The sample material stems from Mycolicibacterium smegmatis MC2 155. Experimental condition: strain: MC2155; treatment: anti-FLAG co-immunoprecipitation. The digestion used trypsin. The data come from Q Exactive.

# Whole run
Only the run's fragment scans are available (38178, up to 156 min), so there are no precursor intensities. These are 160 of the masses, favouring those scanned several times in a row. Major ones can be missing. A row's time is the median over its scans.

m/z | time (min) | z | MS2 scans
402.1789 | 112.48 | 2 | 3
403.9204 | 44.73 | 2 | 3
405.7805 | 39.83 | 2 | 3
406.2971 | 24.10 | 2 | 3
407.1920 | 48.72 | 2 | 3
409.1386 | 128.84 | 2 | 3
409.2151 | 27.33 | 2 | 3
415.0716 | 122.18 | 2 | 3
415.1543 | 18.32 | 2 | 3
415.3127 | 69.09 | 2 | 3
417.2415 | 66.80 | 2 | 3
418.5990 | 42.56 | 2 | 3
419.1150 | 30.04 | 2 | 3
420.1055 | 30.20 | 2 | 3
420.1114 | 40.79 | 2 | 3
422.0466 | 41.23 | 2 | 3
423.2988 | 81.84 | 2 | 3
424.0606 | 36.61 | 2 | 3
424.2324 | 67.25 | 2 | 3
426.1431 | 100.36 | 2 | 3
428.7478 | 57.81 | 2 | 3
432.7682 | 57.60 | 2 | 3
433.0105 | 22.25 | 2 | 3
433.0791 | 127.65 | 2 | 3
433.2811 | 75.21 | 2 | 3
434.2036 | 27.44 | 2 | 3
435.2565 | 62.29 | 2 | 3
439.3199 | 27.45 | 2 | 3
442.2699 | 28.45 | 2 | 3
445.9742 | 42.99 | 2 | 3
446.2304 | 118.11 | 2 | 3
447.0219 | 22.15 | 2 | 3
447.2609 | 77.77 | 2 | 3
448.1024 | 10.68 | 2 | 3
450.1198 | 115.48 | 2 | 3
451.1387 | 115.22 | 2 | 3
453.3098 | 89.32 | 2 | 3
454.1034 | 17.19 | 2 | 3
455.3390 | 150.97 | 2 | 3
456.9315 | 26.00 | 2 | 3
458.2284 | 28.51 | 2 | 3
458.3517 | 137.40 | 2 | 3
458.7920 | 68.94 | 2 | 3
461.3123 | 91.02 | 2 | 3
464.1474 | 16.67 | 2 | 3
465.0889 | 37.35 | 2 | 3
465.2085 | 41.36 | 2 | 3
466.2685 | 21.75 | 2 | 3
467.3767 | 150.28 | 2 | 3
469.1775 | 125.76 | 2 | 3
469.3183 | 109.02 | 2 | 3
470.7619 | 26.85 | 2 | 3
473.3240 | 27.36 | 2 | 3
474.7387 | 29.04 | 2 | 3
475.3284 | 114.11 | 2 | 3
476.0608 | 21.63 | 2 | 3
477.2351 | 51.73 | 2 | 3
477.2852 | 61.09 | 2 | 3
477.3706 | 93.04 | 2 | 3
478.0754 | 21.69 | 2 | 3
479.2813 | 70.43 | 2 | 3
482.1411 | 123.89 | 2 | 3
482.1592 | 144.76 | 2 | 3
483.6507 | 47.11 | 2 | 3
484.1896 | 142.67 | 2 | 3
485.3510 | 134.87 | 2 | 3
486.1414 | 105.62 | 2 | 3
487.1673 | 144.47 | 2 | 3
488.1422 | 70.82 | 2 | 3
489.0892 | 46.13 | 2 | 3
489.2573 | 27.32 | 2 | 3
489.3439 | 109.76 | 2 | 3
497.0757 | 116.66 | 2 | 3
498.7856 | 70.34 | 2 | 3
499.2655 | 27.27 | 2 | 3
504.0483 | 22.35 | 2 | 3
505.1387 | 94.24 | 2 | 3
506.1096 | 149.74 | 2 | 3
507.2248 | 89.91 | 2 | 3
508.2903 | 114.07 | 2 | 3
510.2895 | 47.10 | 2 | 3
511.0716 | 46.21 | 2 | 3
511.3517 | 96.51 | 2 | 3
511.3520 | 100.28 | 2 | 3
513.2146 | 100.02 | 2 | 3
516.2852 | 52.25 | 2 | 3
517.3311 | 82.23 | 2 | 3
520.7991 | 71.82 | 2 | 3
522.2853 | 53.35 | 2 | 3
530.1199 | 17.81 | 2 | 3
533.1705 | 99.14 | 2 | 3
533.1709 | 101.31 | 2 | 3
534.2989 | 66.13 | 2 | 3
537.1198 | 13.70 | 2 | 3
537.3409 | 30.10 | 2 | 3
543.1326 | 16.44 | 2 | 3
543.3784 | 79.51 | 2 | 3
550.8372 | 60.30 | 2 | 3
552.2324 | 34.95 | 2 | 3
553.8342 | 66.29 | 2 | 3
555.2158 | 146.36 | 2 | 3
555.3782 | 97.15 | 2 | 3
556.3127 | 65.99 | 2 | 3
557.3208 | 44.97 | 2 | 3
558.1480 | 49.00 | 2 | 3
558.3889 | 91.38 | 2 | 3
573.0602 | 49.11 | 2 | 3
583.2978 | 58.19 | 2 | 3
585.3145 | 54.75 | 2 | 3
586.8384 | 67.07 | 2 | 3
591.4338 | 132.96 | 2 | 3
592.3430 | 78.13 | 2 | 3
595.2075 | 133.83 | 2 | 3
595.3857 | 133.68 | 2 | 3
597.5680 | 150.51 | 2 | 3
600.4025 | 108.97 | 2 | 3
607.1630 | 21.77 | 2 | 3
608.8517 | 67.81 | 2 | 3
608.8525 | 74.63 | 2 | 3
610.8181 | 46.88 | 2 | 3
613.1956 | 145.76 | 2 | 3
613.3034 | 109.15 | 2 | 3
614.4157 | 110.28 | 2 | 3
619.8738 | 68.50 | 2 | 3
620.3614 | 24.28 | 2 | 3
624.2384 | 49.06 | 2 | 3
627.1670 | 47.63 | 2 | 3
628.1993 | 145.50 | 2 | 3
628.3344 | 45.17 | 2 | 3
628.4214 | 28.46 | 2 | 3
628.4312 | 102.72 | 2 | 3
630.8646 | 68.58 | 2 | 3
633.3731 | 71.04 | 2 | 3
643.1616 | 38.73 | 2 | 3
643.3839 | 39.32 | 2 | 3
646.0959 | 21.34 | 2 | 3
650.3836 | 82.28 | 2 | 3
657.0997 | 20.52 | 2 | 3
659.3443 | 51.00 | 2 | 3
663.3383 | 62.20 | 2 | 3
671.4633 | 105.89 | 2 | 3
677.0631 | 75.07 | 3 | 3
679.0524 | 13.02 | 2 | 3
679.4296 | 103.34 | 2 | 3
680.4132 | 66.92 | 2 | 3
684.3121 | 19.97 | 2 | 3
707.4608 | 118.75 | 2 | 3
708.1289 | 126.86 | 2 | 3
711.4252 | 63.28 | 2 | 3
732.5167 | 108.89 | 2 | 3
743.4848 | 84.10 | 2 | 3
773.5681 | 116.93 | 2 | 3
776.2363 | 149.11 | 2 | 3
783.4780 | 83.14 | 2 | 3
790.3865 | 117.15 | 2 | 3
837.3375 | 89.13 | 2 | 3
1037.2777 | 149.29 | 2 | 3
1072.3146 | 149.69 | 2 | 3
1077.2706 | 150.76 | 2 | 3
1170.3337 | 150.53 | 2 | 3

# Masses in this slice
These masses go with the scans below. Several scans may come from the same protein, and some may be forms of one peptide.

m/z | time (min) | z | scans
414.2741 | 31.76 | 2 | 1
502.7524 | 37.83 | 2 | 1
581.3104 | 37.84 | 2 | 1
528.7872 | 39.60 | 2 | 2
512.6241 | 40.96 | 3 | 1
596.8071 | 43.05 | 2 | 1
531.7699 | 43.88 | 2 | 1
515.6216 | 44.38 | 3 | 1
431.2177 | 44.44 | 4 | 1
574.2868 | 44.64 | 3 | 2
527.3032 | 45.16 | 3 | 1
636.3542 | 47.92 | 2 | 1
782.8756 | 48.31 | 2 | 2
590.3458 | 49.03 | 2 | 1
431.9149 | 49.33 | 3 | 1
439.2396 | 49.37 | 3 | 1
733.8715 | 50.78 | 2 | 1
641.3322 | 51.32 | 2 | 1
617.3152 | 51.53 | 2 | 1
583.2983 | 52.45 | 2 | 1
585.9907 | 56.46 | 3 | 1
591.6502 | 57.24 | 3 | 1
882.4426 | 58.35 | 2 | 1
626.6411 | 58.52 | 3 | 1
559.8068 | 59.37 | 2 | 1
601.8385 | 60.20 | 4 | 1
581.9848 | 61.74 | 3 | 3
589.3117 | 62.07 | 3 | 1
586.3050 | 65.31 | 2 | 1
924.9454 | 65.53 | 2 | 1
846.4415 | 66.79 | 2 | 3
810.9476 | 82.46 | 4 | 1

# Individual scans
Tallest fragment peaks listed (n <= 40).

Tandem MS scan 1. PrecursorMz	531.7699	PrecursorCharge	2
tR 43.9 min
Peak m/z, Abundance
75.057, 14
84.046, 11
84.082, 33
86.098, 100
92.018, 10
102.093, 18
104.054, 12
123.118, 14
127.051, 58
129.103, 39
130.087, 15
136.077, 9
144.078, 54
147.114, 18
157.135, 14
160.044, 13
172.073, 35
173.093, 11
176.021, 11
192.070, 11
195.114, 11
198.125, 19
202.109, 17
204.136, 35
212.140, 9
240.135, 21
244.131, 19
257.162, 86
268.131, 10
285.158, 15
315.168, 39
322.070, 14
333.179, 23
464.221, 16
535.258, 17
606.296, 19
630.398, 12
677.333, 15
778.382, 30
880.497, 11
Peak labels: 84.046 (immonium E-H2O); 84.082 (immonium K-NH3); 86.098 (immonium L/I); 104.054 (immonium M); 129.103 (y1-H2O); 130.087 (y1-NH3); 144.078 (a1); 147.114 (y1); 172.073 (b1); 173.093 (internal TA); 204.136 (y2); 244.131 (internal TAA); 257.162 (a2); 268.131 (y5^2); 285.158 (b2); 315.168 (y3-H2O); 333.179 (y3); 464.221 (y4); 535.258 (y5); 606.296 (y6); 677.333 (y7); 778.382 (y8)
Rank 1: [Carbamidomethyl]-NLTAAAMEGK
Estimated probability: 0.90
Protein: ATP-dependent Clp protease ATP-binding subunit ClpC1 (clpC1, A0R574)

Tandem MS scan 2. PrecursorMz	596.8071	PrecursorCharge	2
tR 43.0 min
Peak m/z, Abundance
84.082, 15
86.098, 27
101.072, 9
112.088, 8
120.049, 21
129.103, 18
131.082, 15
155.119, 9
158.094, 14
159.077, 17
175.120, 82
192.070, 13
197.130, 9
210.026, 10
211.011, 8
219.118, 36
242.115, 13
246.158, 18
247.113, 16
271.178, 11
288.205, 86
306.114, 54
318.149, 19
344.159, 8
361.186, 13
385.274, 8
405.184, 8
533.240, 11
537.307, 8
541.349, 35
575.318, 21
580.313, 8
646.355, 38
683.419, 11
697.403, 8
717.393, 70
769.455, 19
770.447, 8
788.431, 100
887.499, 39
Peak labels: 86.098 (immonium L/I); 112.088 (immonium R-NH3); 131.082 (a2); 158.094 (y1-NH3); 159.077 (b2); 175.120 (y1); 219.118 (internal M[Oxidation]V-CO); 242.115 (b3-CH4SO); 247.113 (internal M[Oxidation]V); 306.114 (b3); 318.149 (internal AM[Oxidation]V); 344.159 (y3-NH3); 361.186 (y3); 405.184 (b4); 575.318 (y5); 646.355 (y6); 717.393 (y7); 788.431 (y8); 887.499 (y9)
Rank 1: SAM[Oxidation]VAAATLADR
Estimated probability: 0.99
Protein: ATP-dependent Clp protease ATP-binding subunit ClpC1 (clpC1, A0R574)

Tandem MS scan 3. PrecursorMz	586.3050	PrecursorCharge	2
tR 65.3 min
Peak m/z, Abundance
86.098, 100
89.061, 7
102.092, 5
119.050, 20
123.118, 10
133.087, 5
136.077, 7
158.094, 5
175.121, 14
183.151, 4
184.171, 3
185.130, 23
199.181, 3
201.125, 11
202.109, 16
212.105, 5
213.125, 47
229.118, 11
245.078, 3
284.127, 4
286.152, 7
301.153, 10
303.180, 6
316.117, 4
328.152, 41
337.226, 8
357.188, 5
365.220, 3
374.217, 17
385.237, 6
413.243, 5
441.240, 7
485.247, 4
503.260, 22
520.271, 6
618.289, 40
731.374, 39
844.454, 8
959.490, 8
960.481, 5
Peak labels: 86.098 (immonium L/I); 158.094 (y1-NH3); 175.121 (y1); 185.130 (a2); 201.125 (internal ID-CO); 213.125 (b2); 229.118 (internal ID); 245.078 (internal DE); 286.152 (y3-NH3); 303.180 (y3); 316.117 (internal DEA); 328.152 (b3); 357.188 (y4-NH3); 374.217 (y4); 413.243 (a4); 441.240 (b4); 485.247 (y5-H2O); 503.260 (y5); 618.289 (y6); 731.374 (y7); 844.454 (y8); 959.490 (y9)
Rank 1: [Formyl]-AIDLIDEAGAR
Estimated probability: 0.90
Protein: ATP-dependent Clp protease ATP-binding subunit ClpC1 (clpC1, A0R574)

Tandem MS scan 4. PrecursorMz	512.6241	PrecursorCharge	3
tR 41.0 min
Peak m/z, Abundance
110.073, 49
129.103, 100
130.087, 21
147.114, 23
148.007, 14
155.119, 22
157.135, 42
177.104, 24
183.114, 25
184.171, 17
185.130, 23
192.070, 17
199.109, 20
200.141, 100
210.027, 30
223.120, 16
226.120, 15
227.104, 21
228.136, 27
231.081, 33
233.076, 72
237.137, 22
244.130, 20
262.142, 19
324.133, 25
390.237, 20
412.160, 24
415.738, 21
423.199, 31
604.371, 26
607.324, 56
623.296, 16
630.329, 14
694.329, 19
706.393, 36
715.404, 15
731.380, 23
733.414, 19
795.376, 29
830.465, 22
Peak labels: 110.073 (immonium H); 129.103 (y1-H2O); 130.087 (y1-NH3); 147.114 (y1); 157.135 (a2); 185.130 (b2); 244.130 (y2-H2O); 262.142 (y2); 324.133 (internal HGE); 390.237 (y3); 415.738 (y7^2); 423.199 (internal VHGE); 604.371 (y5); 607.324 (b6); 706.393 (b7); 715.404 (y6-H2O); 733.414 (y6); 830.465 (y7)
Rank 1: AIVHGEVPETLKDK
Estimated probability: 0.99
Protein: ATP-dependent Clp protease ATP-binding subunit ClpC1 (clpC1, A0R574)

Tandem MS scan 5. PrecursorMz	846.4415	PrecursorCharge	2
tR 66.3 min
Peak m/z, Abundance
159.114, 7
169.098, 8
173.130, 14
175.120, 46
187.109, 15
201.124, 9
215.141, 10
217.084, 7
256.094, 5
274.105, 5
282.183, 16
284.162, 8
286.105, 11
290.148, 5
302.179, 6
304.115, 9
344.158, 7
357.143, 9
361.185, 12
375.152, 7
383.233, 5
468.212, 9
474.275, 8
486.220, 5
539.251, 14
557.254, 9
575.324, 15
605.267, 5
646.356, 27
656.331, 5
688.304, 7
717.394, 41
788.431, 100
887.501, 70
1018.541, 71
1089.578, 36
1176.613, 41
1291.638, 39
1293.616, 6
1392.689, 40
Relative to scan 2, the neutral mass is about 499.27 Da heavier. Shared peaks include scan 2's y1, y3, y5, y6, y7, y8 and y9.
Peak labels: 159.114 (a2); 169.098 (b2-H2O); 173.130 (internal SI-CO); 175.120 (y1); 187.109 (b2); 201.124 (internal SI); 215.141 (internal IT); 217.084 (internal TD); 256.094 (internal DSA-H2O); 274.105 (internal DSA); 282.183 (b3-H2O); 286.105 (internal TDS-H2O); 290.148 (y2); 304.115 (internal TDS); 344.158 (y3-NH3); 361.185 (y3); 375.152 (internal TDSA); 383.233 (b4-H2O); 474.275 (y4); 575.324 (y5); 646.356 (y6); 656.331 (b7-H2O); 717.394 (y7); 788.431 (y8); 887.501 (y9); 1018.541 (y10); 1089.578 (y11); 1176.613 (y12); 1291.638 (y13); 1392.689 (y14)
Rank 1: VSITDSAMVAAATLADR
Estimated probability: 0.99
Protein: ATP-dependent Clp protease ATP-binding subunit ClpC1 (clpC1, A0R574)

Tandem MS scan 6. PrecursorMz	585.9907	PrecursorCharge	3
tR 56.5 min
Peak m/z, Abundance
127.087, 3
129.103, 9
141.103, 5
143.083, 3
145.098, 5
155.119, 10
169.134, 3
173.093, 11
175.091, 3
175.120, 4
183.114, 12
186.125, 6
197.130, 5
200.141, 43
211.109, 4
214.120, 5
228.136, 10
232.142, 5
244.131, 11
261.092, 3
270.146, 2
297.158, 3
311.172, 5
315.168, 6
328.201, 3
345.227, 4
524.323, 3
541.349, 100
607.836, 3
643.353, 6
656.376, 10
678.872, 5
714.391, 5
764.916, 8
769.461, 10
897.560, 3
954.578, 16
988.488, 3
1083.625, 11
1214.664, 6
Peak labels: 143.083 (internal AA); 145.098 (internal TA-CO); 169.134 (internal PV-CO); 173.093 (internal TA); 175.120 (y1); 186.125 (internal GK); 197.130 (internal PV); 200.141 (a2); 211.109 (b2-NH3); 214.120 (internal AAA); 228.136 (b2); 232.142 (y2); 244.131 (internal TAA); 261.092 (internal ME); 297.158 (internal EGK-H2O); 311.172 (b3-H2O); 315.168 (internal EGK); 328.201 (y3-NH3); 345.227 (y3); 524.323 (y5-NH3); 541.349 (y5); 607.836 (y11^2); 643.353 (y12^2); 656.376 (y6); 678.872 (y13^2); 714.391 (y14^2); 764.916 (y15^2); 769.461 (y7); 897.560 (y8); 954.578 (y9); 1083.625 (y10); 1214.664 (y11)
Rank 1: NLTAAAMEGKLDPVIGR
Estimated probability: 0.99
Protein: ATP-dependent Clp protease ATP-binding subunit ClpC1 (clpC1, A0R574)

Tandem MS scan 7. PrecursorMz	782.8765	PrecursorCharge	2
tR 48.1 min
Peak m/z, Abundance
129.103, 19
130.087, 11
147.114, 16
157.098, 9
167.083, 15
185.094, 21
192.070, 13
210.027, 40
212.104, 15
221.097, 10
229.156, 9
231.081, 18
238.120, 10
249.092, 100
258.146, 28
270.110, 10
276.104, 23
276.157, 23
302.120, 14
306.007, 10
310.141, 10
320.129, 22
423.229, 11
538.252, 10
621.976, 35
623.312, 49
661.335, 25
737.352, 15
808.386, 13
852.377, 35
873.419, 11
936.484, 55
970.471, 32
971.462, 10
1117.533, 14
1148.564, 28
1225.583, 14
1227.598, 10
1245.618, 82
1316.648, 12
Peak labels: 129.103 (y1-H2O); 130.087 (y1-NH3); 147.114 (y1); 185.094 (b2-CH4SO); 221.097 (a2); 231.081 (b2-H2O); 249.092 (b2); 258.146 (y2-H2O); 276.157 (y2); 302.120 (b3-H2O); 310.141 (internal PPD); 320.129 (b3); 423.229 (internal PPDL); 538.252 (y4); 623.312 (y10^2); 936.484 (y7); 1148.564 (y9); 1227.598 (y10-H2O); 1245.618 (y10); 1316.648 (y11)
Rank 1: M[Oxidation]TAPPDLREFDEK
Estimated probability: 0.99
Protein: ATP-dependent Clp protease ATP-binding subunit ClpC1 (clpC1, A0R574)

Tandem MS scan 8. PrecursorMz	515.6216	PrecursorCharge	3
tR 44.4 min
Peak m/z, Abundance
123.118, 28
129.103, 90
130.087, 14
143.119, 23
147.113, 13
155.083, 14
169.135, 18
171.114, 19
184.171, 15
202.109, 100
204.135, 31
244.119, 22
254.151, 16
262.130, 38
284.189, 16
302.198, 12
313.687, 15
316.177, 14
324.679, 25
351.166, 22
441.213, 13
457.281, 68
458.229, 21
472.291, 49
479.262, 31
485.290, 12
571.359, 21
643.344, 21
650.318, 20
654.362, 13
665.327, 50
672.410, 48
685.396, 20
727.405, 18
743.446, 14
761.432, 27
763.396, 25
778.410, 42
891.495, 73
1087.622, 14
Peak labels: 129.103 (y1-H2O); 130.087 (y1-NH3); 147.113 (y1); 204.135 (y2); 254.151 (internal PGV); 441.213 (b4-NH3); 457.281 (y5); 654.362 (b6); 665.327 (y7); 778.410 (y8); 891.495 (y9); 1087.622 (y11)
Rank 1: TKNNPVLIGEPGVGK plus a sodium ion in place of a proton (+21.982 Da), site not determined
Estimated probability: 0.90
Protein: ATP-dependent Clp protease ATP-binding subunit ClpC1 (clpC1, A0R574)

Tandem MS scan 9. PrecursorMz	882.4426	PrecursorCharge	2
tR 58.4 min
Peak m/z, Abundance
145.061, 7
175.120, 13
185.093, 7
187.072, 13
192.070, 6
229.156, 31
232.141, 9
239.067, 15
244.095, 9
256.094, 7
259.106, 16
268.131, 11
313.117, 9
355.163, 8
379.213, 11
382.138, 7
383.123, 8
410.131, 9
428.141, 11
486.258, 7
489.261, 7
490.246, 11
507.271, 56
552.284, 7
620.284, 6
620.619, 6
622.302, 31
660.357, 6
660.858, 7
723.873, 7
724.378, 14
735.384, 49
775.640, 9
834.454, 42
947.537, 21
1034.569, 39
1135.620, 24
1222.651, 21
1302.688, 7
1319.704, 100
Peak labels: 145.061 (internal SG); 175.120 (y1); 185.093 (internal PS); 187.072 (b2); 232.141 (y2); 244.095 (internal DQ); 256.094 (b3-H2O); 259.106 (internal SGN); 313.117 (b4-H2O); 379.213 (y3); 428.141 (b5-NH3); 486.258 (internal PSTSL); 489.261 (y4-H2O); 490.246 (y4-NH3); 507.271 (y4); 622.302 (y5); 660.357 (y12^2); 660.858 (y12^2 M+1); 735.384 (y6); 834.454 (y7); 947.537 (y8); 1034.569 (y9); 1135.620 (y10); 1222.651 (y11); 1302.688 (y12-NH3); 1319.704 (y12)
Rank 1: GESGNPSTSLVLDQFGR
Estimated probability: 0.99
Protein: ATP-dependent Clp protease ATP-binding subunit ClpC1 (clpC1, A0R574)

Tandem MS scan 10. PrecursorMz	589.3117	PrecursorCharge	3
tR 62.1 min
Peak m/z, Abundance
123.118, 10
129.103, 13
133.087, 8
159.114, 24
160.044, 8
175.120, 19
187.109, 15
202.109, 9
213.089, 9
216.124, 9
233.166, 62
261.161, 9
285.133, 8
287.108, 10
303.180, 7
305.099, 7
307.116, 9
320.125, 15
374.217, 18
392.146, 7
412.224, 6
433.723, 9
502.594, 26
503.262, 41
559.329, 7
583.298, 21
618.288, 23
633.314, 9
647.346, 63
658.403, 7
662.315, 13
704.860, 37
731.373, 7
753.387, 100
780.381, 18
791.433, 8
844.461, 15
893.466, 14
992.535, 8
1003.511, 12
Relative to scan 3, the neutral mass is about 594.32 Da heavier. Shared peaks include that scan's y1, y3, y4, y5, y6, y7 and y8.
Peak labels: 175.120 (y1); 213.089 (internal PD); 233.166 (a2); 261.161 (b2); 303.180 (y3); 374.217 (y4); 412.224 (internal PDKA); 502.594 (y14^3); 503.262 (y5); 583.298 (y11^2); 618.288 (y6); 647.346 (y12^2); 662.315 (internal PDKAID[Cation:Na]); 704.860 (y13^2); 731.373 (y7); 753.387 (y14^2); 844.461 (y8)
Rank 1: FLPDKAIDLIDEAGAR and a sodium ion in place of a proton (+21.982 Da), position not fixed by the fragments
Estimated probability: 0.90
Protein: ATP-dependent Clp protease ATP-binding subunit ClpC1 (clpC1, A0R574)

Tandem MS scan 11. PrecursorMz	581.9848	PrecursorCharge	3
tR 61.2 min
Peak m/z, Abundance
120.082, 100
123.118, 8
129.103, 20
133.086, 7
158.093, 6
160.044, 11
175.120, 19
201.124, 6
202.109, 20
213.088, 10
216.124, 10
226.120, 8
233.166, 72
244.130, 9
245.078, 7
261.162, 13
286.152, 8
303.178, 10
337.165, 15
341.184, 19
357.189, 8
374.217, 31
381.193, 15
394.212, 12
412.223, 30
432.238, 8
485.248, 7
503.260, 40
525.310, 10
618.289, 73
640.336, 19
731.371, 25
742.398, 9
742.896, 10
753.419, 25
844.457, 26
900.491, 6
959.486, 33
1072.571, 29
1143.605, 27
Against scan 10, the neutral mass is about 21.98 Da lighter. Shared peaks include scan 10's b2, y1, y3, y4, y5, y6, y7 and y8. Shifted by that mass, divided by the ion's charge: scan 10's y14^2 to 742.398.
Peak labels: 120.082 (immonium F); 158.093 (y1-NH3); 175.120 (y1); 213.088 (internal PD); 233.166 (a2); 244.130 (internal DK); 245.078 (internal DE); 261.162 (b2); 286.152 (y3-NH3); 303.178 (y3); 341.184 (internal PDK); 357.189 (y4-NH3); 374.217 (y4); 412.223 (internal PDKA); 485.248 (y5-H2O); 503.260 (y5); 525.310 (internal PDKAI); 618.289 (y6); 640.336 (internal PDKAID); 731.371 (y7); 742.398 (y14^2); 742.896 (y14^2 M+1); 844.457 (y8); 900.491 (b8); 959.486 (y9); 1072.571 (y10); 1143.605 (y11)
Rank 1: FLPDKAIDLIDEAGAR
Estimated probability: 0.99
Protein: ATP-dependent Clp protease ATP-binding subunit ClpC1 (clpC1, A0R574)

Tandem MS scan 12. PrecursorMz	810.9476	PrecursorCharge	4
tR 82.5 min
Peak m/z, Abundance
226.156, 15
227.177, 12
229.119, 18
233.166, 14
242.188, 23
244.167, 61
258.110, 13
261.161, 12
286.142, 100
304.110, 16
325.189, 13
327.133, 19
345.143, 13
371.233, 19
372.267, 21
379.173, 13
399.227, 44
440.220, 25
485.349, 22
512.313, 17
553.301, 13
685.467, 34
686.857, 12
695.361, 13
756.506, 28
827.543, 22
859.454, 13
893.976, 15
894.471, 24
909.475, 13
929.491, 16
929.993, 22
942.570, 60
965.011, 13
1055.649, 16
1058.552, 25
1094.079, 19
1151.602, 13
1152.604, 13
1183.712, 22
Peak labels: 226.156 (y2-H2O); 227.177 (internal II); 229.119 (internal DI); 233.166 (internal LF-CO); 242.188 (internal LK); 244.167 (y2); 258.110 (internal AEG); 261.161 (internal LF); 286.142 (b3); 345.143 (internal DAAS); 371.233 (a4); 372.267 (y3); 399.227 (b4); 485.349 (y4); 512.313 (b5); 685.467 (y6); 695.361 (b12^2); 756.506 (y7); 827.543 (y8); 893.976 (b17^2); 894.471 (b17^2 M+1); 909.475 (b8); 929.491 (b18^2); 929.993 (b18^2 M+1); 942.570 (y9); 965.011 (b19^2); 1055.649 (y10); 1151.602 (b10); 1152.604 (b10 M+1); 1183.712 (y12)
Rank 1: GDIILFIDELHTLVGAGAAEGAIDAASILKPK + a sodium ion in place of a proton (+21.982 Da) (site open)
Estimated probability: 0.90
Protein: ATP-dependent Clp protease ATP-binding subunit ClpC1 (clpC1, A0R574)

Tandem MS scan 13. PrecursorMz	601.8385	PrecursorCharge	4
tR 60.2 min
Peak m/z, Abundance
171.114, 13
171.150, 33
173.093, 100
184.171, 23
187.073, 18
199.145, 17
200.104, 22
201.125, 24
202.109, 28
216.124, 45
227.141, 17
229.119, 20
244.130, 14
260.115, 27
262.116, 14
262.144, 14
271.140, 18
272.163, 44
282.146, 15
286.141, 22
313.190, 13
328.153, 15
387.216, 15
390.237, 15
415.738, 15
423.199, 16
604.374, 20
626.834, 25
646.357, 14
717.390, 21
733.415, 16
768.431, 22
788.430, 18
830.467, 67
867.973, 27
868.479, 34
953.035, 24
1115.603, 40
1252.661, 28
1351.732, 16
Against scan 4, the neutral mass is about 868.47 Da heavier. Shared peaks include scan 4's y2, y3, y5, y6, y7 and y7^2.
Peak labels: 171.114 (internal AV); 171.150 (internal VV-CO); 173.093 (b2); 187.073 (internal EG); 199.145 (internal VV); 200.104 (internal AQ); 201.125 (internal VE-CO); 229.119 (internal VE); 244.130 (y2-H2O); 262.144 (y2); 271.140 (internal AQA); 272.163 (b3); 286.141 (internal VEG); 313.190 (internal LAQ); 328.153 (internal PET); 390.237 (y3); 415.738 (y7^2); 423.199 (internal VHGE); 604.374 (y5); 626.834 (y11^2); 733.415 (y6); 768.431 (y14^2); 830.467 (y7); 867.973 (y16^2); 868.479 (y16^2 M+1); 953.035 (y18^2); 1115.603 (y10); 1252.661 (y11); 1351.732 (y12)
Rank 1: TAVVEGLAQAIVHGEVPETLKDK
Estimated probability: 0.99
Protein: ATP-dependent Clp protease ATP-binding subunit ClpC1 (clpC1, A0R574)

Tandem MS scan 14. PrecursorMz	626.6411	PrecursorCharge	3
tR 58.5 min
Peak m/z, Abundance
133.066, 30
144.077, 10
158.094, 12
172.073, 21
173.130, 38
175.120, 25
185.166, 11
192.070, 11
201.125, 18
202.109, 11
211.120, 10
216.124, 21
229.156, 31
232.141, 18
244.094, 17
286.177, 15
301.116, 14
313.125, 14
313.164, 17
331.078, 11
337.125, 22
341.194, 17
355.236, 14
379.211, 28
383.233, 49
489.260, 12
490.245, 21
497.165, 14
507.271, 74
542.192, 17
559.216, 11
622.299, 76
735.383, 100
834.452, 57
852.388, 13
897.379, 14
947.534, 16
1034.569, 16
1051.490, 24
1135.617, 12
Compared with scan 9, the neutral mass is about 114.03 Da heavier. Recurring here: scan 9's y3, y4, y5, y6, y7, y8, y9 and y10.
Peak labels: 144.077 (a2); 158.094 (y1-NH3); 172.073 (b2); 173.130 (internal SL-CO); 175.120 (y1); 201.125 (internal SL); 232.141 (y2); 244.094 (internal DQ); 301.116 (b3); 379.211 (y3); 489.260 (y4-H2O); 490.245 (y4-NH3); 507.271 (y4); 542.192 (b6-NH3); 559.216 (b6); 622.299 (y5); 735.383 (y6); 834.452 (y7); 947.534 (y8); 1034.569 (y9); 1135.617 (y10)
Rank 1: [Carbamidomethyl]-GGESGNPSTSLVLDQFGR
Estimated probability: 0.70
Protein: ATP-dependent Clp protease ATP-binding subunit ClpC1 (clpC1, A0R574), if the peptide is right

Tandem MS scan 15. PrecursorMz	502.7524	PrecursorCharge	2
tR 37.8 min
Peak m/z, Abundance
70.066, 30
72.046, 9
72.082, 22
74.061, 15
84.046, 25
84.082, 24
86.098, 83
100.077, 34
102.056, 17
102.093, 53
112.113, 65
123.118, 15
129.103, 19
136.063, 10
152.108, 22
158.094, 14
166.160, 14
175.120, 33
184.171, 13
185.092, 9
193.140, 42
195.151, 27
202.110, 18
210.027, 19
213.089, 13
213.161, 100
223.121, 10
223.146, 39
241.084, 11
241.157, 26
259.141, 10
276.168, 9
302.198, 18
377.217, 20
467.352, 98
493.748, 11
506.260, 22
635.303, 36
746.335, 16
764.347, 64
Peak labels: 74.061 (immonium T); 84.046 (immonium E-H2O); 86.098 (immonium L/I); 102.056 (immonium E); 112.113 (a1); 158.094 (y1-NH3); 175.120 (y1); 213.161 (a2); 223.146 (b2-H2O); 241.157 (b2); 259.141 (y2-NH3); 276.168 (y2); 377.217 (y3); 493.748 (precursor-H2O^2); 506.260 (y4); 635.303 (y5); 746.335 (y6-H2O); 764.347 (y6)
Rank 1: [Delta:H(2)C(2)]-LTEEETTR
Estimated probability: 0.85
Protein: ATP-dependent Clp protease ATP-binding subunit ClpC1 (clpC1, A0R574)

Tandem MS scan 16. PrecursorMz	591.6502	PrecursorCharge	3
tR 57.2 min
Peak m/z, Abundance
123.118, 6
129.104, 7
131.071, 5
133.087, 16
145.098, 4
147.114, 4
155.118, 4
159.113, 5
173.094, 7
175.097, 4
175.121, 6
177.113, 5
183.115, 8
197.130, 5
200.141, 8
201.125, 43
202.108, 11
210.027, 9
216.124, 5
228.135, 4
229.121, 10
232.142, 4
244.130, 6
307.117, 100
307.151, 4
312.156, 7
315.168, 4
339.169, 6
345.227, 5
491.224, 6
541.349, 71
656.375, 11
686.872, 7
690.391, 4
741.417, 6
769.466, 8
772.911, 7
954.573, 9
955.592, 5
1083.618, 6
Compared with scan 6, this peptide measures about 16.98 Da heavier. The peaks in common include that scan's y1, y2, y3, y5, y6, y7, y9 and y10.
Peak labels: 145.098 (internal TA-CO); 173.094 (internal TA); 175.121 (y1); 197.130 (internal PV); 201.125 (a2); 229.121 (b2); 232.142 (y2); 244.130 (internal TAA); 312.156 (b3-H2O); 315.168 (internal EGK); 345.227 (y3); 541.349 (y5); 656.375 (y6); 686.872 (y13^2); 769.466 (y7); 772.911 (y15^2); 954.573 (y9); 1083.618 (y10)
Rank 1: N[Deamidated]LTAAAM[Oxidation]EGKLDPVIGR
Estimated probability: 0.95
Protein: ATP-dependent Clp protease ATP-binding subunit ClpC1 (clpC1, A0R574)

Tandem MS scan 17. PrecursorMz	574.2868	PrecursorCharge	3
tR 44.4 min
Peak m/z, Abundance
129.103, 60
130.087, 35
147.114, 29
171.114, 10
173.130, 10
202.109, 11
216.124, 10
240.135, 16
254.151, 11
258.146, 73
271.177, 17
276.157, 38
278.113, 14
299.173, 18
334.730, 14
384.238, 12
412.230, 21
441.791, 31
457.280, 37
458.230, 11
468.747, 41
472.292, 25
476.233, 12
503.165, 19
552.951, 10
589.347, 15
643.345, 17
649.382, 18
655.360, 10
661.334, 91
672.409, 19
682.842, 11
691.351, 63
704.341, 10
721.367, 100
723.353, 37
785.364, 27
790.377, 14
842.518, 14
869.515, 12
Relative to scan 7, the neutral mass is about 156.10 Da heavier. The peaks in common include scan 7's y1 and y2. Shifted by that mass: that scan's b3 to 476.233 (b4 here).
Peak labels: 129.103 (y1-H2O); 130.087 (y1-NH3); 147.114 (y1); 258.146 (y2-H2O); 276.157 (y2); 412.230 (b4-CH4SO); 468.747 (y7^2); 476.233 (b4); 552.951 (precursor-CH4SO^3); 721.367 (b7-CH4SO); 723.353 (b12^2); 785.364 (b7)
Rank 1: RM[Oxidation]TAPPDLREFDEK
Estimated probability: 0.90
Protein: ATP-dependent Clp protease ATP-binding subunit ClpC1 (clpC1, A0R574)

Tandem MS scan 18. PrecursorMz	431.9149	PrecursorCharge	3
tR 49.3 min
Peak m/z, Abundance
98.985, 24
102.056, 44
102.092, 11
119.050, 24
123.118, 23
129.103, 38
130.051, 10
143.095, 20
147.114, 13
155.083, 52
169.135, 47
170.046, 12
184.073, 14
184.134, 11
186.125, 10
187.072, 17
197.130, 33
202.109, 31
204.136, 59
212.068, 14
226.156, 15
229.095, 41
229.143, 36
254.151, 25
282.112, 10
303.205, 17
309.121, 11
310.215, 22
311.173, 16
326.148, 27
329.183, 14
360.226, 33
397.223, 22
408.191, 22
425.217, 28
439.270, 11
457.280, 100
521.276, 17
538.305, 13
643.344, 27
Against scan 8, this peptide measures about 251.12 Da lighter. Shared peaks include that scan's y1, y2 and y5.
Peak labels: 102.056 (immonium E); 129.103 (y1-H2O); 147.114 (y1); 155.083 (internal PG); 169.135 (internal PV-CO); 186.125 (y2-H2O); 187.072 (internal GE); 197.130 (internal PV); 204.136 (y2); 212.068 (b2-NH3); 229.095 (b2); 229.143 (y5^2); 254.151 (internal PGV); 303.205 (y3); 309.121 (b3-NH3); 310.215 (internal PVL); 311.173 (internal NPV); 326.148 (b3); 360.226 (y4); 397.223 (a4); 408.191 (b4-NH3); 425.217 (b4); 457.280 (y5); 521.276 (b5-NH3); 538.305 (b5); 643.344 (y7)
Rank 1: NNPVLIGEPGVGK
Estimated probability: 0.99
Protein: ATP-dependent Clp protease ATP-binding subunit ClpC1 (clpC1, A0R574)

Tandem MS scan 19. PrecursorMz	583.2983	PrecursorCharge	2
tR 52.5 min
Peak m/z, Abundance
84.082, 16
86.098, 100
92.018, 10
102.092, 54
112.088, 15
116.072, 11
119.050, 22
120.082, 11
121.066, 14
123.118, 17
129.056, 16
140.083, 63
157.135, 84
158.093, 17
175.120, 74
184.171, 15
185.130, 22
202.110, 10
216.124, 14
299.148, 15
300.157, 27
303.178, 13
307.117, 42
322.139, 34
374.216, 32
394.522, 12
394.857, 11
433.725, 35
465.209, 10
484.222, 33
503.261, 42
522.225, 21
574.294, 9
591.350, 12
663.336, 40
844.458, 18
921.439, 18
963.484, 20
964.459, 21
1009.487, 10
Against scan 10, this peptide measures about 600.33 Da lighter. Shared peaks include scan 10's y1, y3, y4, y5 and y8.
Peak labels: 86.098 (immonium L/I); 112.088 (immonium R-NH3); 157.135 (a2); 158.093 (y1-NH3); 175.120 (y1); 185.130 (b2); 303.178 (y3); 322.139 (b3); 374.216 (y4); 503.261 (y5); 574.294 (precursor-H2O^2); 663.336 (b6); 844.458 (y8)
Rank 1: AIDLIDEAGAR with a sodium ion in place of a proton (+21.982 Da) (unlocalised)
Estimated probability: 0.90
Protein: ATP-dependent Clp protease ATP-binding subunit ClpC1 (clpC1, A0R574)

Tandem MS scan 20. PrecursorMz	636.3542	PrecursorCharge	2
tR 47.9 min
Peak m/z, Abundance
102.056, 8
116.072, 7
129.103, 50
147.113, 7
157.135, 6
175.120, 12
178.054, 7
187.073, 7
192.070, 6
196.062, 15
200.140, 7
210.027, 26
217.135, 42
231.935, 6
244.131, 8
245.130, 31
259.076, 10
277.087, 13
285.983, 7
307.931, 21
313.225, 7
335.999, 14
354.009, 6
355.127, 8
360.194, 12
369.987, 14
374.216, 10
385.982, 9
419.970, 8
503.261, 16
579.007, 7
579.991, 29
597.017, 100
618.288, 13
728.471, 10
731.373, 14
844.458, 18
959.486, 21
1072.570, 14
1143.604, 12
Compared with scan 11, the neutral mass is about 472.24 Da lighter. Recurring here: scan 11's y4, y5, y6, y7, y8, y9, y10 and y11.
Peak labels: 102.056 (immonium E); 175.120 (y1); 200.140 (b2); 313.225 (b3); 374.216 (y4); 503.261 (y5); 618.288 (y6); 731.373 (y7); 844.458 (y8); 959.486 (y9); 1072.570 (y10); 1143.604 (y11)
Rank 1: KAIDLIDEAGAR
Estimated probability: 0.99
Protein: ATP-dependent Clp protease ATP-binding subunit ClpC1 (clpC1, A0R574)

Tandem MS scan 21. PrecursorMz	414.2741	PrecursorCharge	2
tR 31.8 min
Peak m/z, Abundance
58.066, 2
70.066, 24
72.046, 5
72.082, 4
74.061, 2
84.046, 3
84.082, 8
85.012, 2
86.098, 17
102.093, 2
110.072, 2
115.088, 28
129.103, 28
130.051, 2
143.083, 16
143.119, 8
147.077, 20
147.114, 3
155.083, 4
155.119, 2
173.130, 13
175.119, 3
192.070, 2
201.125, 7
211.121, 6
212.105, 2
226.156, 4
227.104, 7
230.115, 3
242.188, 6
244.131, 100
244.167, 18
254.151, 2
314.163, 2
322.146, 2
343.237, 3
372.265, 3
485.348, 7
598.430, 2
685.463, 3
Relative to scan 12, this peptide measures about 2413.23 Da lighter. The peaks in common include scan 12's y2, y3, y4 and y6.
Peak labels: 70.066 (immonium P); 84.082 (immonium K-NH3); 86.098 (immonium L/I); 115.088 (a2); 129.103 (y1-H2O); 143.083 (b2); 147.114 (y1); 212.105 (b3-H2O); 226.156 (y2-H2O); 230.115 (b3); 244.167 (y2); 343.237 (y6^2); 372.265 (y3); 485.348 (y4); 598.430 (y5); 685.463 (y6)
Rank 1: AASILKPK
Estimated probability: 0.99
Protein: ATP-dependent Clp protease ATP-binding subunit ClpC1 (clpC1, A0R574)

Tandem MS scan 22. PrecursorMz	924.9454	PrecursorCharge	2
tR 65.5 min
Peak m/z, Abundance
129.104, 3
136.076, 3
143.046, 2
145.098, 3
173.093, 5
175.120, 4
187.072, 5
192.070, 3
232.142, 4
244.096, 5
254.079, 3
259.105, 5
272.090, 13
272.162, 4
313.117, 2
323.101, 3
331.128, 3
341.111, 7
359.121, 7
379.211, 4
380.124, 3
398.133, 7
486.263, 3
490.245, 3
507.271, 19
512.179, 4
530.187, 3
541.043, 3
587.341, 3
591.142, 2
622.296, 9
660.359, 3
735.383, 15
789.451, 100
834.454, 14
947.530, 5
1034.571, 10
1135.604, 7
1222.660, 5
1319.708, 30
Compared with scan 9, this peptide measures about 85.01 Da heavier. Shared peaks include that scan's y6, y7, y8, y9, y10, y11, y12 and y12^2.
Peak labels: 143.046 (b2); 175.120 (y1); 187.072 (internal GE); 232.142 (y2); 244.096 (a3); 254.079 (b3-H2O); 259.105 (internal SGN); 272.090 (b3); 331.128 (a4); 341.111 (b4-H2O); 359.121 (b4); 379.211 (y3); 398.133 (b5-H2O); 486.263 (internal PSTSL); 490.245 (y4-NH3); 507.271 (y4); 512.179 (b6-H2O); 530.187 (b6); 622.296 (y5); 660.359 (y12^2); 735.383 (y6); 834.454 (y7); 947.530 (y8); 1034.571 (y9); 1135.604 (y10); 1222.660 (y11); 1319.708 (y12)
Rank 1: [Formyl]-GGESGNPSTSLVLDQFGR
Estimated probability: 0.85
Protein: ATP-dependent Clp protease ATP-binding subunit ClpC1 (clpC1, A0R574)

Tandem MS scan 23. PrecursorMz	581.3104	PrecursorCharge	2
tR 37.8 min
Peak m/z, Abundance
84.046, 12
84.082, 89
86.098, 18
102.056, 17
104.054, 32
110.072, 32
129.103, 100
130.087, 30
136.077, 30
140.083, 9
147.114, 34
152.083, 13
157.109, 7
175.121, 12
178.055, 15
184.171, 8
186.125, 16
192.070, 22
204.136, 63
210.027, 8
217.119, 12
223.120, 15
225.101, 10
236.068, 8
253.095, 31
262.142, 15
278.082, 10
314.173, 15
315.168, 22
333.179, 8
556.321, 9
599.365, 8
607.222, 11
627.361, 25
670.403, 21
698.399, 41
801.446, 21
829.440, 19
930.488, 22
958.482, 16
Against scan 1, the neutral mass is about 99.08 Da heavier. The peaks in common include that scan's y1, y2 and y3.
Peak labels: 84.046 (immonium E-H2O); 84.082 (immonium K-NH3); 86.098 (immonium L/I); 102.056 (immonium E); 104.054 (immonium M); 129.103 (y1-H2O); 130.087 (y1-NH3); 147.114 (y1); 186.125 (y2-H2O); 204.136 (y2); 315.168 (y3-H2O); 333.179 (y3); 556.321 (b5); 599.365 (a6); 627.361 (b6); 670.403 (a7); 698.399 (b7); 801.446 (a8); 829.440 (b8); 930.488 (a9); 958.482 (b9)
Rank 1: RNLTAAAMEGK
Estimated probability: 0.99
Protein: ATP-dependent Clp protease ATP-binding subunit ClpC1 (clpC1, A0R574)

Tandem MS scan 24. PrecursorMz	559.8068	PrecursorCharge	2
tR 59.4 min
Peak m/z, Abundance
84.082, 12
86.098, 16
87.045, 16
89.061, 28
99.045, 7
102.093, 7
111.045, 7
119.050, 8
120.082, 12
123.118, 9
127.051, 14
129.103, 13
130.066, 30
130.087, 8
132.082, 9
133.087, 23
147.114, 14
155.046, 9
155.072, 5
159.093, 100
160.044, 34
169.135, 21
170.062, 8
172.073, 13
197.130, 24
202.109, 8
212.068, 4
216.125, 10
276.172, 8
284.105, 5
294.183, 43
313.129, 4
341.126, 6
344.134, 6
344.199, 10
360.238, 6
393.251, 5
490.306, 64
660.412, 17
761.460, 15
Peak labels: 84.082 (immonium K-NH3); 86.098 (immonium L/I); 120.082 (immonium F); 129.103 (y1-H2O); 130.087 (y1-NH3); 147.114 (y1); 155.046 (b2-NH3); 159.093 (immonium W); 169.135 (internal PV-CO); 172.073 (b2); 197.130 (internal PV); 276.172 (y2-H2O); 294.183 (y2); 341.126 (b3-NH3); 344.199 (internal PVF); 393.251 (y3); 490.306 (y4); 660.412 (y6); 761.460 (y7)
Rank 1: GNWTGIPVFK
Estimated probability: 0.99
Protein: ATP-dependent Clp protease ATP-binding subunit ClpC1 (clpC1, A0R574)

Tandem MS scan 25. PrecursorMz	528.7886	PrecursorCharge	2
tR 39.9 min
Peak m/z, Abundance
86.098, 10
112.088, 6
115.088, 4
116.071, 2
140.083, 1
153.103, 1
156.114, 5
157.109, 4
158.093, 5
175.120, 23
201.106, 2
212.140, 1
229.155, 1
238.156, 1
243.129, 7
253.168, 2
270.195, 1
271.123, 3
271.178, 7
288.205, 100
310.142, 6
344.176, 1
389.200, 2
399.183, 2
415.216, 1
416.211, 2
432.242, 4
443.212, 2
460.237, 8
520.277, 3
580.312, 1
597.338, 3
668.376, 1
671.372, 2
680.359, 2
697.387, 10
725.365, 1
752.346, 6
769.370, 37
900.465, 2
Peak labels: 86.098 (immonium L/I); 112.088 (immonium R-NH3); 157.109 (y1-H2O); 158.093 (y1-NH3); 175.120 (y1); 270.195 (y2-H2O); 271.123 (b2-NH3); 271.178 (y2-NH3); 288.205 (y2); 310.142 (internal PPD); 389.200 (b3); 432.242 (a4); 443.212 (b4-NH3); 460.237 (b4); 520.277 (precursor-NH3^2); 580.312 (y5-NH3); 597.338 (y5); 668.376 (y6); 752.346 (b7-NH3); 769.370 (b7); 900.465 (y8)
Rank 1: RMTAPPDLR
Estimated probability: 0.99
Protein: ATP-dependent Clp protease ATP-binding subunit ClpC1 (clpC1, A0R574)

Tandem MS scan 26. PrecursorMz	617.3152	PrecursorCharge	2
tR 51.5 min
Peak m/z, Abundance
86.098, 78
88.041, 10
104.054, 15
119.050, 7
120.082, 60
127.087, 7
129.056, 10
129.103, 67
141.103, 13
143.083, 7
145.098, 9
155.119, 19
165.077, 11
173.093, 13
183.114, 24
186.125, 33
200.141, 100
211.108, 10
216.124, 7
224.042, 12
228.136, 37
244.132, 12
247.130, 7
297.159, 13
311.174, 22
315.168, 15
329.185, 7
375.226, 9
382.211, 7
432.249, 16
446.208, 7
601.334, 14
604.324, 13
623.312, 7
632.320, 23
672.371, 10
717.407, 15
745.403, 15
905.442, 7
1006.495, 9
Compared with scan 6, the neutral mass is about 522.33 Da lighter. Shared peaks include that scan's b2. Shifted by that mass: that scan's y7 to 247.130 (y2 here), y8 to 375.226 (y3 here), y9 to 432.249 (y4 here).
Peak labels: 86.098 (immonium L/I); 88.041 (immonium D); 104.054 (immonium M); 143.083 (internal AA); 145.098 (internal TA-CO); 173.093 (internal TA); 186.125 (internal GK); 200.141 (a2); 211.108 (b2-NH3); 228.136 (b2); 244.132 (internal TAA); 247.130 (y2); 297.159 (internal EGK-H2O); 311.174 (b3-H2O); 315.168 (internal EGK); 329.185 (b3); 375.226 (y3); 382.211 (b4-H2O); 432.249 (y4); 446.208 (internal MEGK); 905.442 (y9); 1006.495 (y10)
Rank 1: NLTAAAMEGKLD
Estimated probability: 0.85
Protein: ATP-dependent Clp protease ATP-binding subunit ClpC1 (clpC1, A0R574)

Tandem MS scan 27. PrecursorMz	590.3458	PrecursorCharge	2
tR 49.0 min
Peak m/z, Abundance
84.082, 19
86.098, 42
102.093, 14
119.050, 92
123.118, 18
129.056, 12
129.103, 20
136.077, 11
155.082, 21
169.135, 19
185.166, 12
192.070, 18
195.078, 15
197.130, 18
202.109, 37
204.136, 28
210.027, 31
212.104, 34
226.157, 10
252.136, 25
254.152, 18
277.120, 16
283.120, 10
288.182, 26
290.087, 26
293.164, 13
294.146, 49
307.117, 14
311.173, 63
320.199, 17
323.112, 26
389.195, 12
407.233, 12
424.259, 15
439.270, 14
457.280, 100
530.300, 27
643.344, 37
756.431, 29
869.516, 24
Compared with scan 18, the neutral mass is about 114.05 Da lighter. The peaks in common include scan 18's y2, y5 and y7. Shifted by that mass: scan 18's b3 to 212.104 (b2 here), b4 to 311.173 (b3 here), b5 to 424.259 (b4 here).
Peak labels: 84.082 (immonium K-NH3); 86.098 (immonium L/I); 129.103 (y1-H2O); 155.082 (internal PG); 169.135 (internal PV-CO); 195.078 (b2-NH3); 197.130 (internal PV); 204.136 (y2); 212.104 (b2); 254.152 (internal PGV); 293.164 (b3-H2O); 294.146 (b3-NH3); 311.173 (b3); 407.233 (b4-NH3); 424.259 (b4); 457.280 (y5); 643.344 (y7); 756.431 (y8); 869.516 (y9)
Rank 1: NPVLIGEPGVGK
Estimated probability: 0.99
Protein: ATP-dependent Clp protease ATP-binding subunit ClpC1 (clpC1, A0R574)

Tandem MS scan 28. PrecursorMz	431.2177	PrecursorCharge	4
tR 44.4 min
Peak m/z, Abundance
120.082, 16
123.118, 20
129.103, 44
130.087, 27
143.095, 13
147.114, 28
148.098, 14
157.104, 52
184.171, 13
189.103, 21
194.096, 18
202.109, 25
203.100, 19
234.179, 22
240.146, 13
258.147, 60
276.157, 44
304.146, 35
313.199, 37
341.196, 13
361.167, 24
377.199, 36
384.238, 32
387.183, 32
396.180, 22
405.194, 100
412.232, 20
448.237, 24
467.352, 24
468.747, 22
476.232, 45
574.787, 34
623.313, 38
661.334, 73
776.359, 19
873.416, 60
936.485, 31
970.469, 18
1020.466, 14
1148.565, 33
Peak labels: 120.082 (immonium F); 129.103 (y1-H2O); 130.087 (y1-NH3); 147.114 (y1); 194.096 (b3-H2O^2); 203.100 (b3^2); 240.146 (b2-CH4SO); 258.147 (y2-H2O); 276.157 (y2); 304.146 (b2); 341.196 (b3-CH4SO); 377.199 (a3); 387.183 (b3-H2O); 405.194 (b3); 412.232 (b4-CH4SO); 448.237 (a4); 468.747 (y7^2); 476.232 (b4); 574.787 (y9^2); 623.313 (y10^2); 936.485 (y7); 1148.565 (y9)
Rank 1: RM[Oxidation]TAPPDLREFDEK selected as M+1
Estimated probability: 0.99
Protein: ATP-dependent Clp protease ATP-binding subunit ClpC1 (clpC1, A0R574)

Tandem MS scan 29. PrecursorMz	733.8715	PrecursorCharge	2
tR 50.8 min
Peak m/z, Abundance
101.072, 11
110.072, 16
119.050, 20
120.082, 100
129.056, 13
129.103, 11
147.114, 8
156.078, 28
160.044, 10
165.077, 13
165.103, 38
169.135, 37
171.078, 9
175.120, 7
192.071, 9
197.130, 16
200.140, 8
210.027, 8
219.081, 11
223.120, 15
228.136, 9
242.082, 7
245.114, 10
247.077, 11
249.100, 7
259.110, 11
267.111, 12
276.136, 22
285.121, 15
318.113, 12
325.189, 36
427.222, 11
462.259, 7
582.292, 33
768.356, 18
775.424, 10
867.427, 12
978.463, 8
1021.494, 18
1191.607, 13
Peak labels: 101.072 (immonium Q); 110.072 (immonium H); 120.082 (immonium F); 156.078 (y1); 169.135 (internal PV-CO); 197.130 (internal PV); 200.140 (internal VQ-CO); 228.136 (internal VQ); 259.110 (b2-NH3); 267.111 (y2-H2O); 276.136 (b2); 285.121 (y2); 325.189 (internal QPV); 427.222 (internal EPTV); 582.292 (y5); 768.356 (y7); 867.427 (y8); 978.463 (y9-NH3); 1191.607 (y11)
Rank 1: FQPVQVGEPTVEH
Estimated probability: 0.99
Protein: ATP-dependent Clp protease ATP-binding subunit ClpC1 (clpC1, A0R574)

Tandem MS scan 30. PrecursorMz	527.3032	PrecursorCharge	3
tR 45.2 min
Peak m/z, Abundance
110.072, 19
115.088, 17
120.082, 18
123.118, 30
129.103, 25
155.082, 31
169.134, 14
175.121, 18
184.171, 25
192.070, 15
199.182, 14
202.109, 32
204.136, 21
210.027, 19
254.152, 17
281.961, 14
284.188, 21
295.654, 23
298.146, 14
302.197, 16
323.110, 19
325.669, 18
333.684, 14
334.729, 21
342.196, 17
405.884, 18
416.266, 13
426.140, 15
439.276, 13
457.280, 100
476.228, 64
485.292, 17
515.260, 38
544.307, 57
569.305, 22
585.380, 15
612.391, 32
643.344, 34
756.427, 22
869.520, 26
Peak labels: 129.103 (y1-H2O); 204.136 (y2); 254.152 (internal PGV); 298.146 (b5-NH3^2); 457.280 (y5); 515.260 (b4); 643.344 (y7); 756.427 (y8); 869.520 (y9)
Rank 1: [Carbamidomethyl]-TKNNPVLIGEPGVGK
Estimated probability: 0.35
Protein: ATP-dependent Clp protease ATP-binding subunit ClpC1 (clpC1, A0R574), if the peptide is right

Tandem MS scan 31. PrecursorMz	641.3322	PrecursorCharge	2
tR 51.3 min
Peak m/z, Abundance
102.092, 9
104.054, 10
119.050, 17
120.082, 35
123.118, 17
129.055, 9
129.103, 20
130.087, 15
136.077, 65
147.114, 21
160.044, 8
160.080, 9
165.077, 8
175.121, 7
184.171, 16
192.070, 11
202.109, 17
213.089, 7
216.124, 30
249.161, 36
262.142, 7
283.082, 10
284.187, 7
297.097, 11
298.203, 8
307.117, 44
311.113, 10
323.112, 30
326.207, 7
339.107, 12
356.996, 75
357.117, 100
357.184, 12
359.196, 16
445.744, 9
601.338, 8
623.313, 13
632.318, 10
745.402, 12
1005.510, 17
Peak labels: 120.082 (immonium F); 129.103 (y1-H2O); 130.087 (y1-NH3); 136.077 (immonium Y); 147.114 (y1); 249.161 (a2); 262.142 (y2); 359.196 (y3); 445.744 (y7^2); 601.338 (y5-H2O); 1005.510 (y8)
Rank 1: YIN[Deamidated]DRFLPDK
Estimated probability: 0.80
Protein: ATP-dependent Clp protease ATP-binding subunit ClpC1 (clpC1, A0R574), if the peptide is right

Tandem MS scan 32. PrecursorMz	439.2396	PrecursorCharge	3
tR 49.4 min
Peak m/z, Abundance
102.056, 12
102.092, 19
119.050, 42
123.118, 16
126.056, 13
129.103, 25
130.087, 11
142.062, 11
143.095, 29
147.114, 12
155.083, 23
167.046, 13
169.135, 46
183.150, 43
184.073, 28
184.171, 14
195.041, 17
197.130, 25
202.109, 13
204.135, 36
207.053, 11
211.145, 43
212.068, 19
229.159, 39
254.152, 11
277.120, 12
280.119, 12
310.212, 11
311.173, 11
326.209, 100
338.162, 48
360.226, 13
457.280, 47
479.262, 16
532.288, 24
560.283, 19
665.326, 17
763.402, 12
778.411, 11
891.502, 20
Relative to scan 18, the neutral mass is about 21.97 Da heavier. Recurring here: that scan's y1, y2, y4 and y5. Moved by the same mass: scan 18's y7 to 665.326.
Peak labels: 129.103 (y1-H2O); 130.087 (y1-NH3); 147.114 (y1); 204.135 (y2); 212.068 (b2-NH3); 360.226 (y4); 457.280 (y5); 665.326 (y7); 778.411 (y8); 891.502 (y9)
Rank 1: NNPVLIGEPGVGK plus a sodium ion in place of a proton (+21.982 Da), site not determined
Estimated probability: 0.90
Protein: ATP-dependent Clp protease ATP-binding subunit ClpC1 (clpC1, A0R574)

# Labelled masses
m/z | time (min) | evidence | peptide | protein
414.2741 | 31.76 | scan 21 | AASILKPK | clpC1
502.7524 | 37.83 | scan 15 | [Delta:H(2)C(2)]-LTEEETTR | clpC1
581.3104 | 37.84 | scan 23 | RNLTAAAMEGK | clpC1
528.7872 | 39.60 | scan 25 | RMTAPPDLR | clpC1
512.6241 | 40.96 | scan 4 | AIVHGEVPETLKDK | clpC1
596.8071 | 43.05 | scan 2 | SAM[Oxidation]VAAATLADR | clpC1
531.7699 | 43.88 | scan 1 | [Carbamidomethyl]-NLTAAAMEGK | clpC1
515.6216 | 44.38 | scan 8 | TKNNPVLIGEPGVGK plus a sodium ion in place of a proton (+21.982 Da), site not determined | clpC1
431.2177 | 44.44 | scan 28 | RM[Oxidation]TAPPDLREFDEK selected as M+1 | clpC1
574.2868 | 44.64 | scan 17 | RM[Oxidation]TAPPDLREFDEK | clpC1
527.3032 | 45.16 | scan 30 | [Carbamidomethyl]-TKNNPVLIGEPGVGK (only a guess) | clpC1, if the peptide is right
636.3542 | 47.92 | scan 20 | KAIDLIDEAGAR | clpC1
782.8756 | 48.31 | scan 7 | M[Oxidation]TAPPDLREFDEK | clpC1
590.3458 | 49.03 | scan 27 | NPVLIGEPGVGK | clpC1
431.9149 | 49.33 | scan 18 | NNPVLIGEPGVGK | clpC1
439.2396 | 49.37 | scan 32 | NNPVLIGEPGVGK and a sodium ion in place of a proton (+21.982 Da), position not fixed by the fragments | clpC1
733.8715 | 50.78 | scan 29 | FQPVQVGEPTVEH | clpC1
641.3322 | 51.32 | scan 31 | YIN[Deamidated]DRFLPDK (uncertain) | clpC1, if the peptide is right
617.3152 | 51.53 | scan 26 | NLTAAAMEGKLD | clpC1
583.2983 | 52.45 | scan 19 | AIDLIDEAGAR, carrying a sodium ion in place of a proton (+21.982 Da) at an undetermined site | clpC1
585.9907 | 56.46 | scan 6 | NLTAAAMEGKLDPVIGR | clpC1
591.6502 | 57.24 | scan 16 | N[Deamidated]LTAAAM[Oxidation]EGKLDPVIGR | clpC1
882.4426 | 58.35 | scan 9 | GESGNPSTSLVLDQFGR | clpC1
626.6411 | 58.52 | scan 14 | [Carbamidomethyl]-GGESGNPSTSLVLDQFGR (uncertain) | clpC1, if the peptide is right
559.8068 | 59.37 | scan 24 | GNWTGIPVFK | clpC1
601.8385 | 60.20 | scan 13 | TAVVEGLAQAIVHGEVPETLKDK | clpC1
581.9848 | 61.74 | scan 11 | FLPDKAIDLIDEAGAR | clpC1
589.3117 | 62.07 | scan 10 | FLPDKAIDLIDEAGAR with a sodium ion in place of a proton (+21.982 Da); the site is not settled | clpC1
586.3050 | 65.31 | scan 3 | [Formyl]-AIDLIDEAGAR | clpC1
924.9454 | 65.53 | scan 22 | [Formyl]-GGESGNPSTSLVLDQFGR | clpC1
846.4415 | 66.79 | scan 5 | VSITDSAMVAAATLADR | clpC1
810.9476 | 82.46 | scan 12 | GDIILFIDELHTLVGAGAAEGAIDAASILKPK plus a sodium ion in place of a proton (+21.982 Da), site not determined | clpC1

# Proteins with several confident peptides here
- Scans 1, 2, 3, 4, 5, 6, 7, 8, 9, 10, 11, 12, 13, 15, 16, 17, 18, 19, 20, 21, 22, 23, 24, 25, 26, 27, 28, 29 and 32: 24 peptides of ATP-dependent Clp protease ATP-binding subunit ClpC1 (clpC1, A0R574). These scans cover residues 159-193, 208-245, 280-311, 342-354, 372-388, 394-409, 414-427 and 489-506 of its 848 residues. Scans 14, 30 and 31 may belong here too.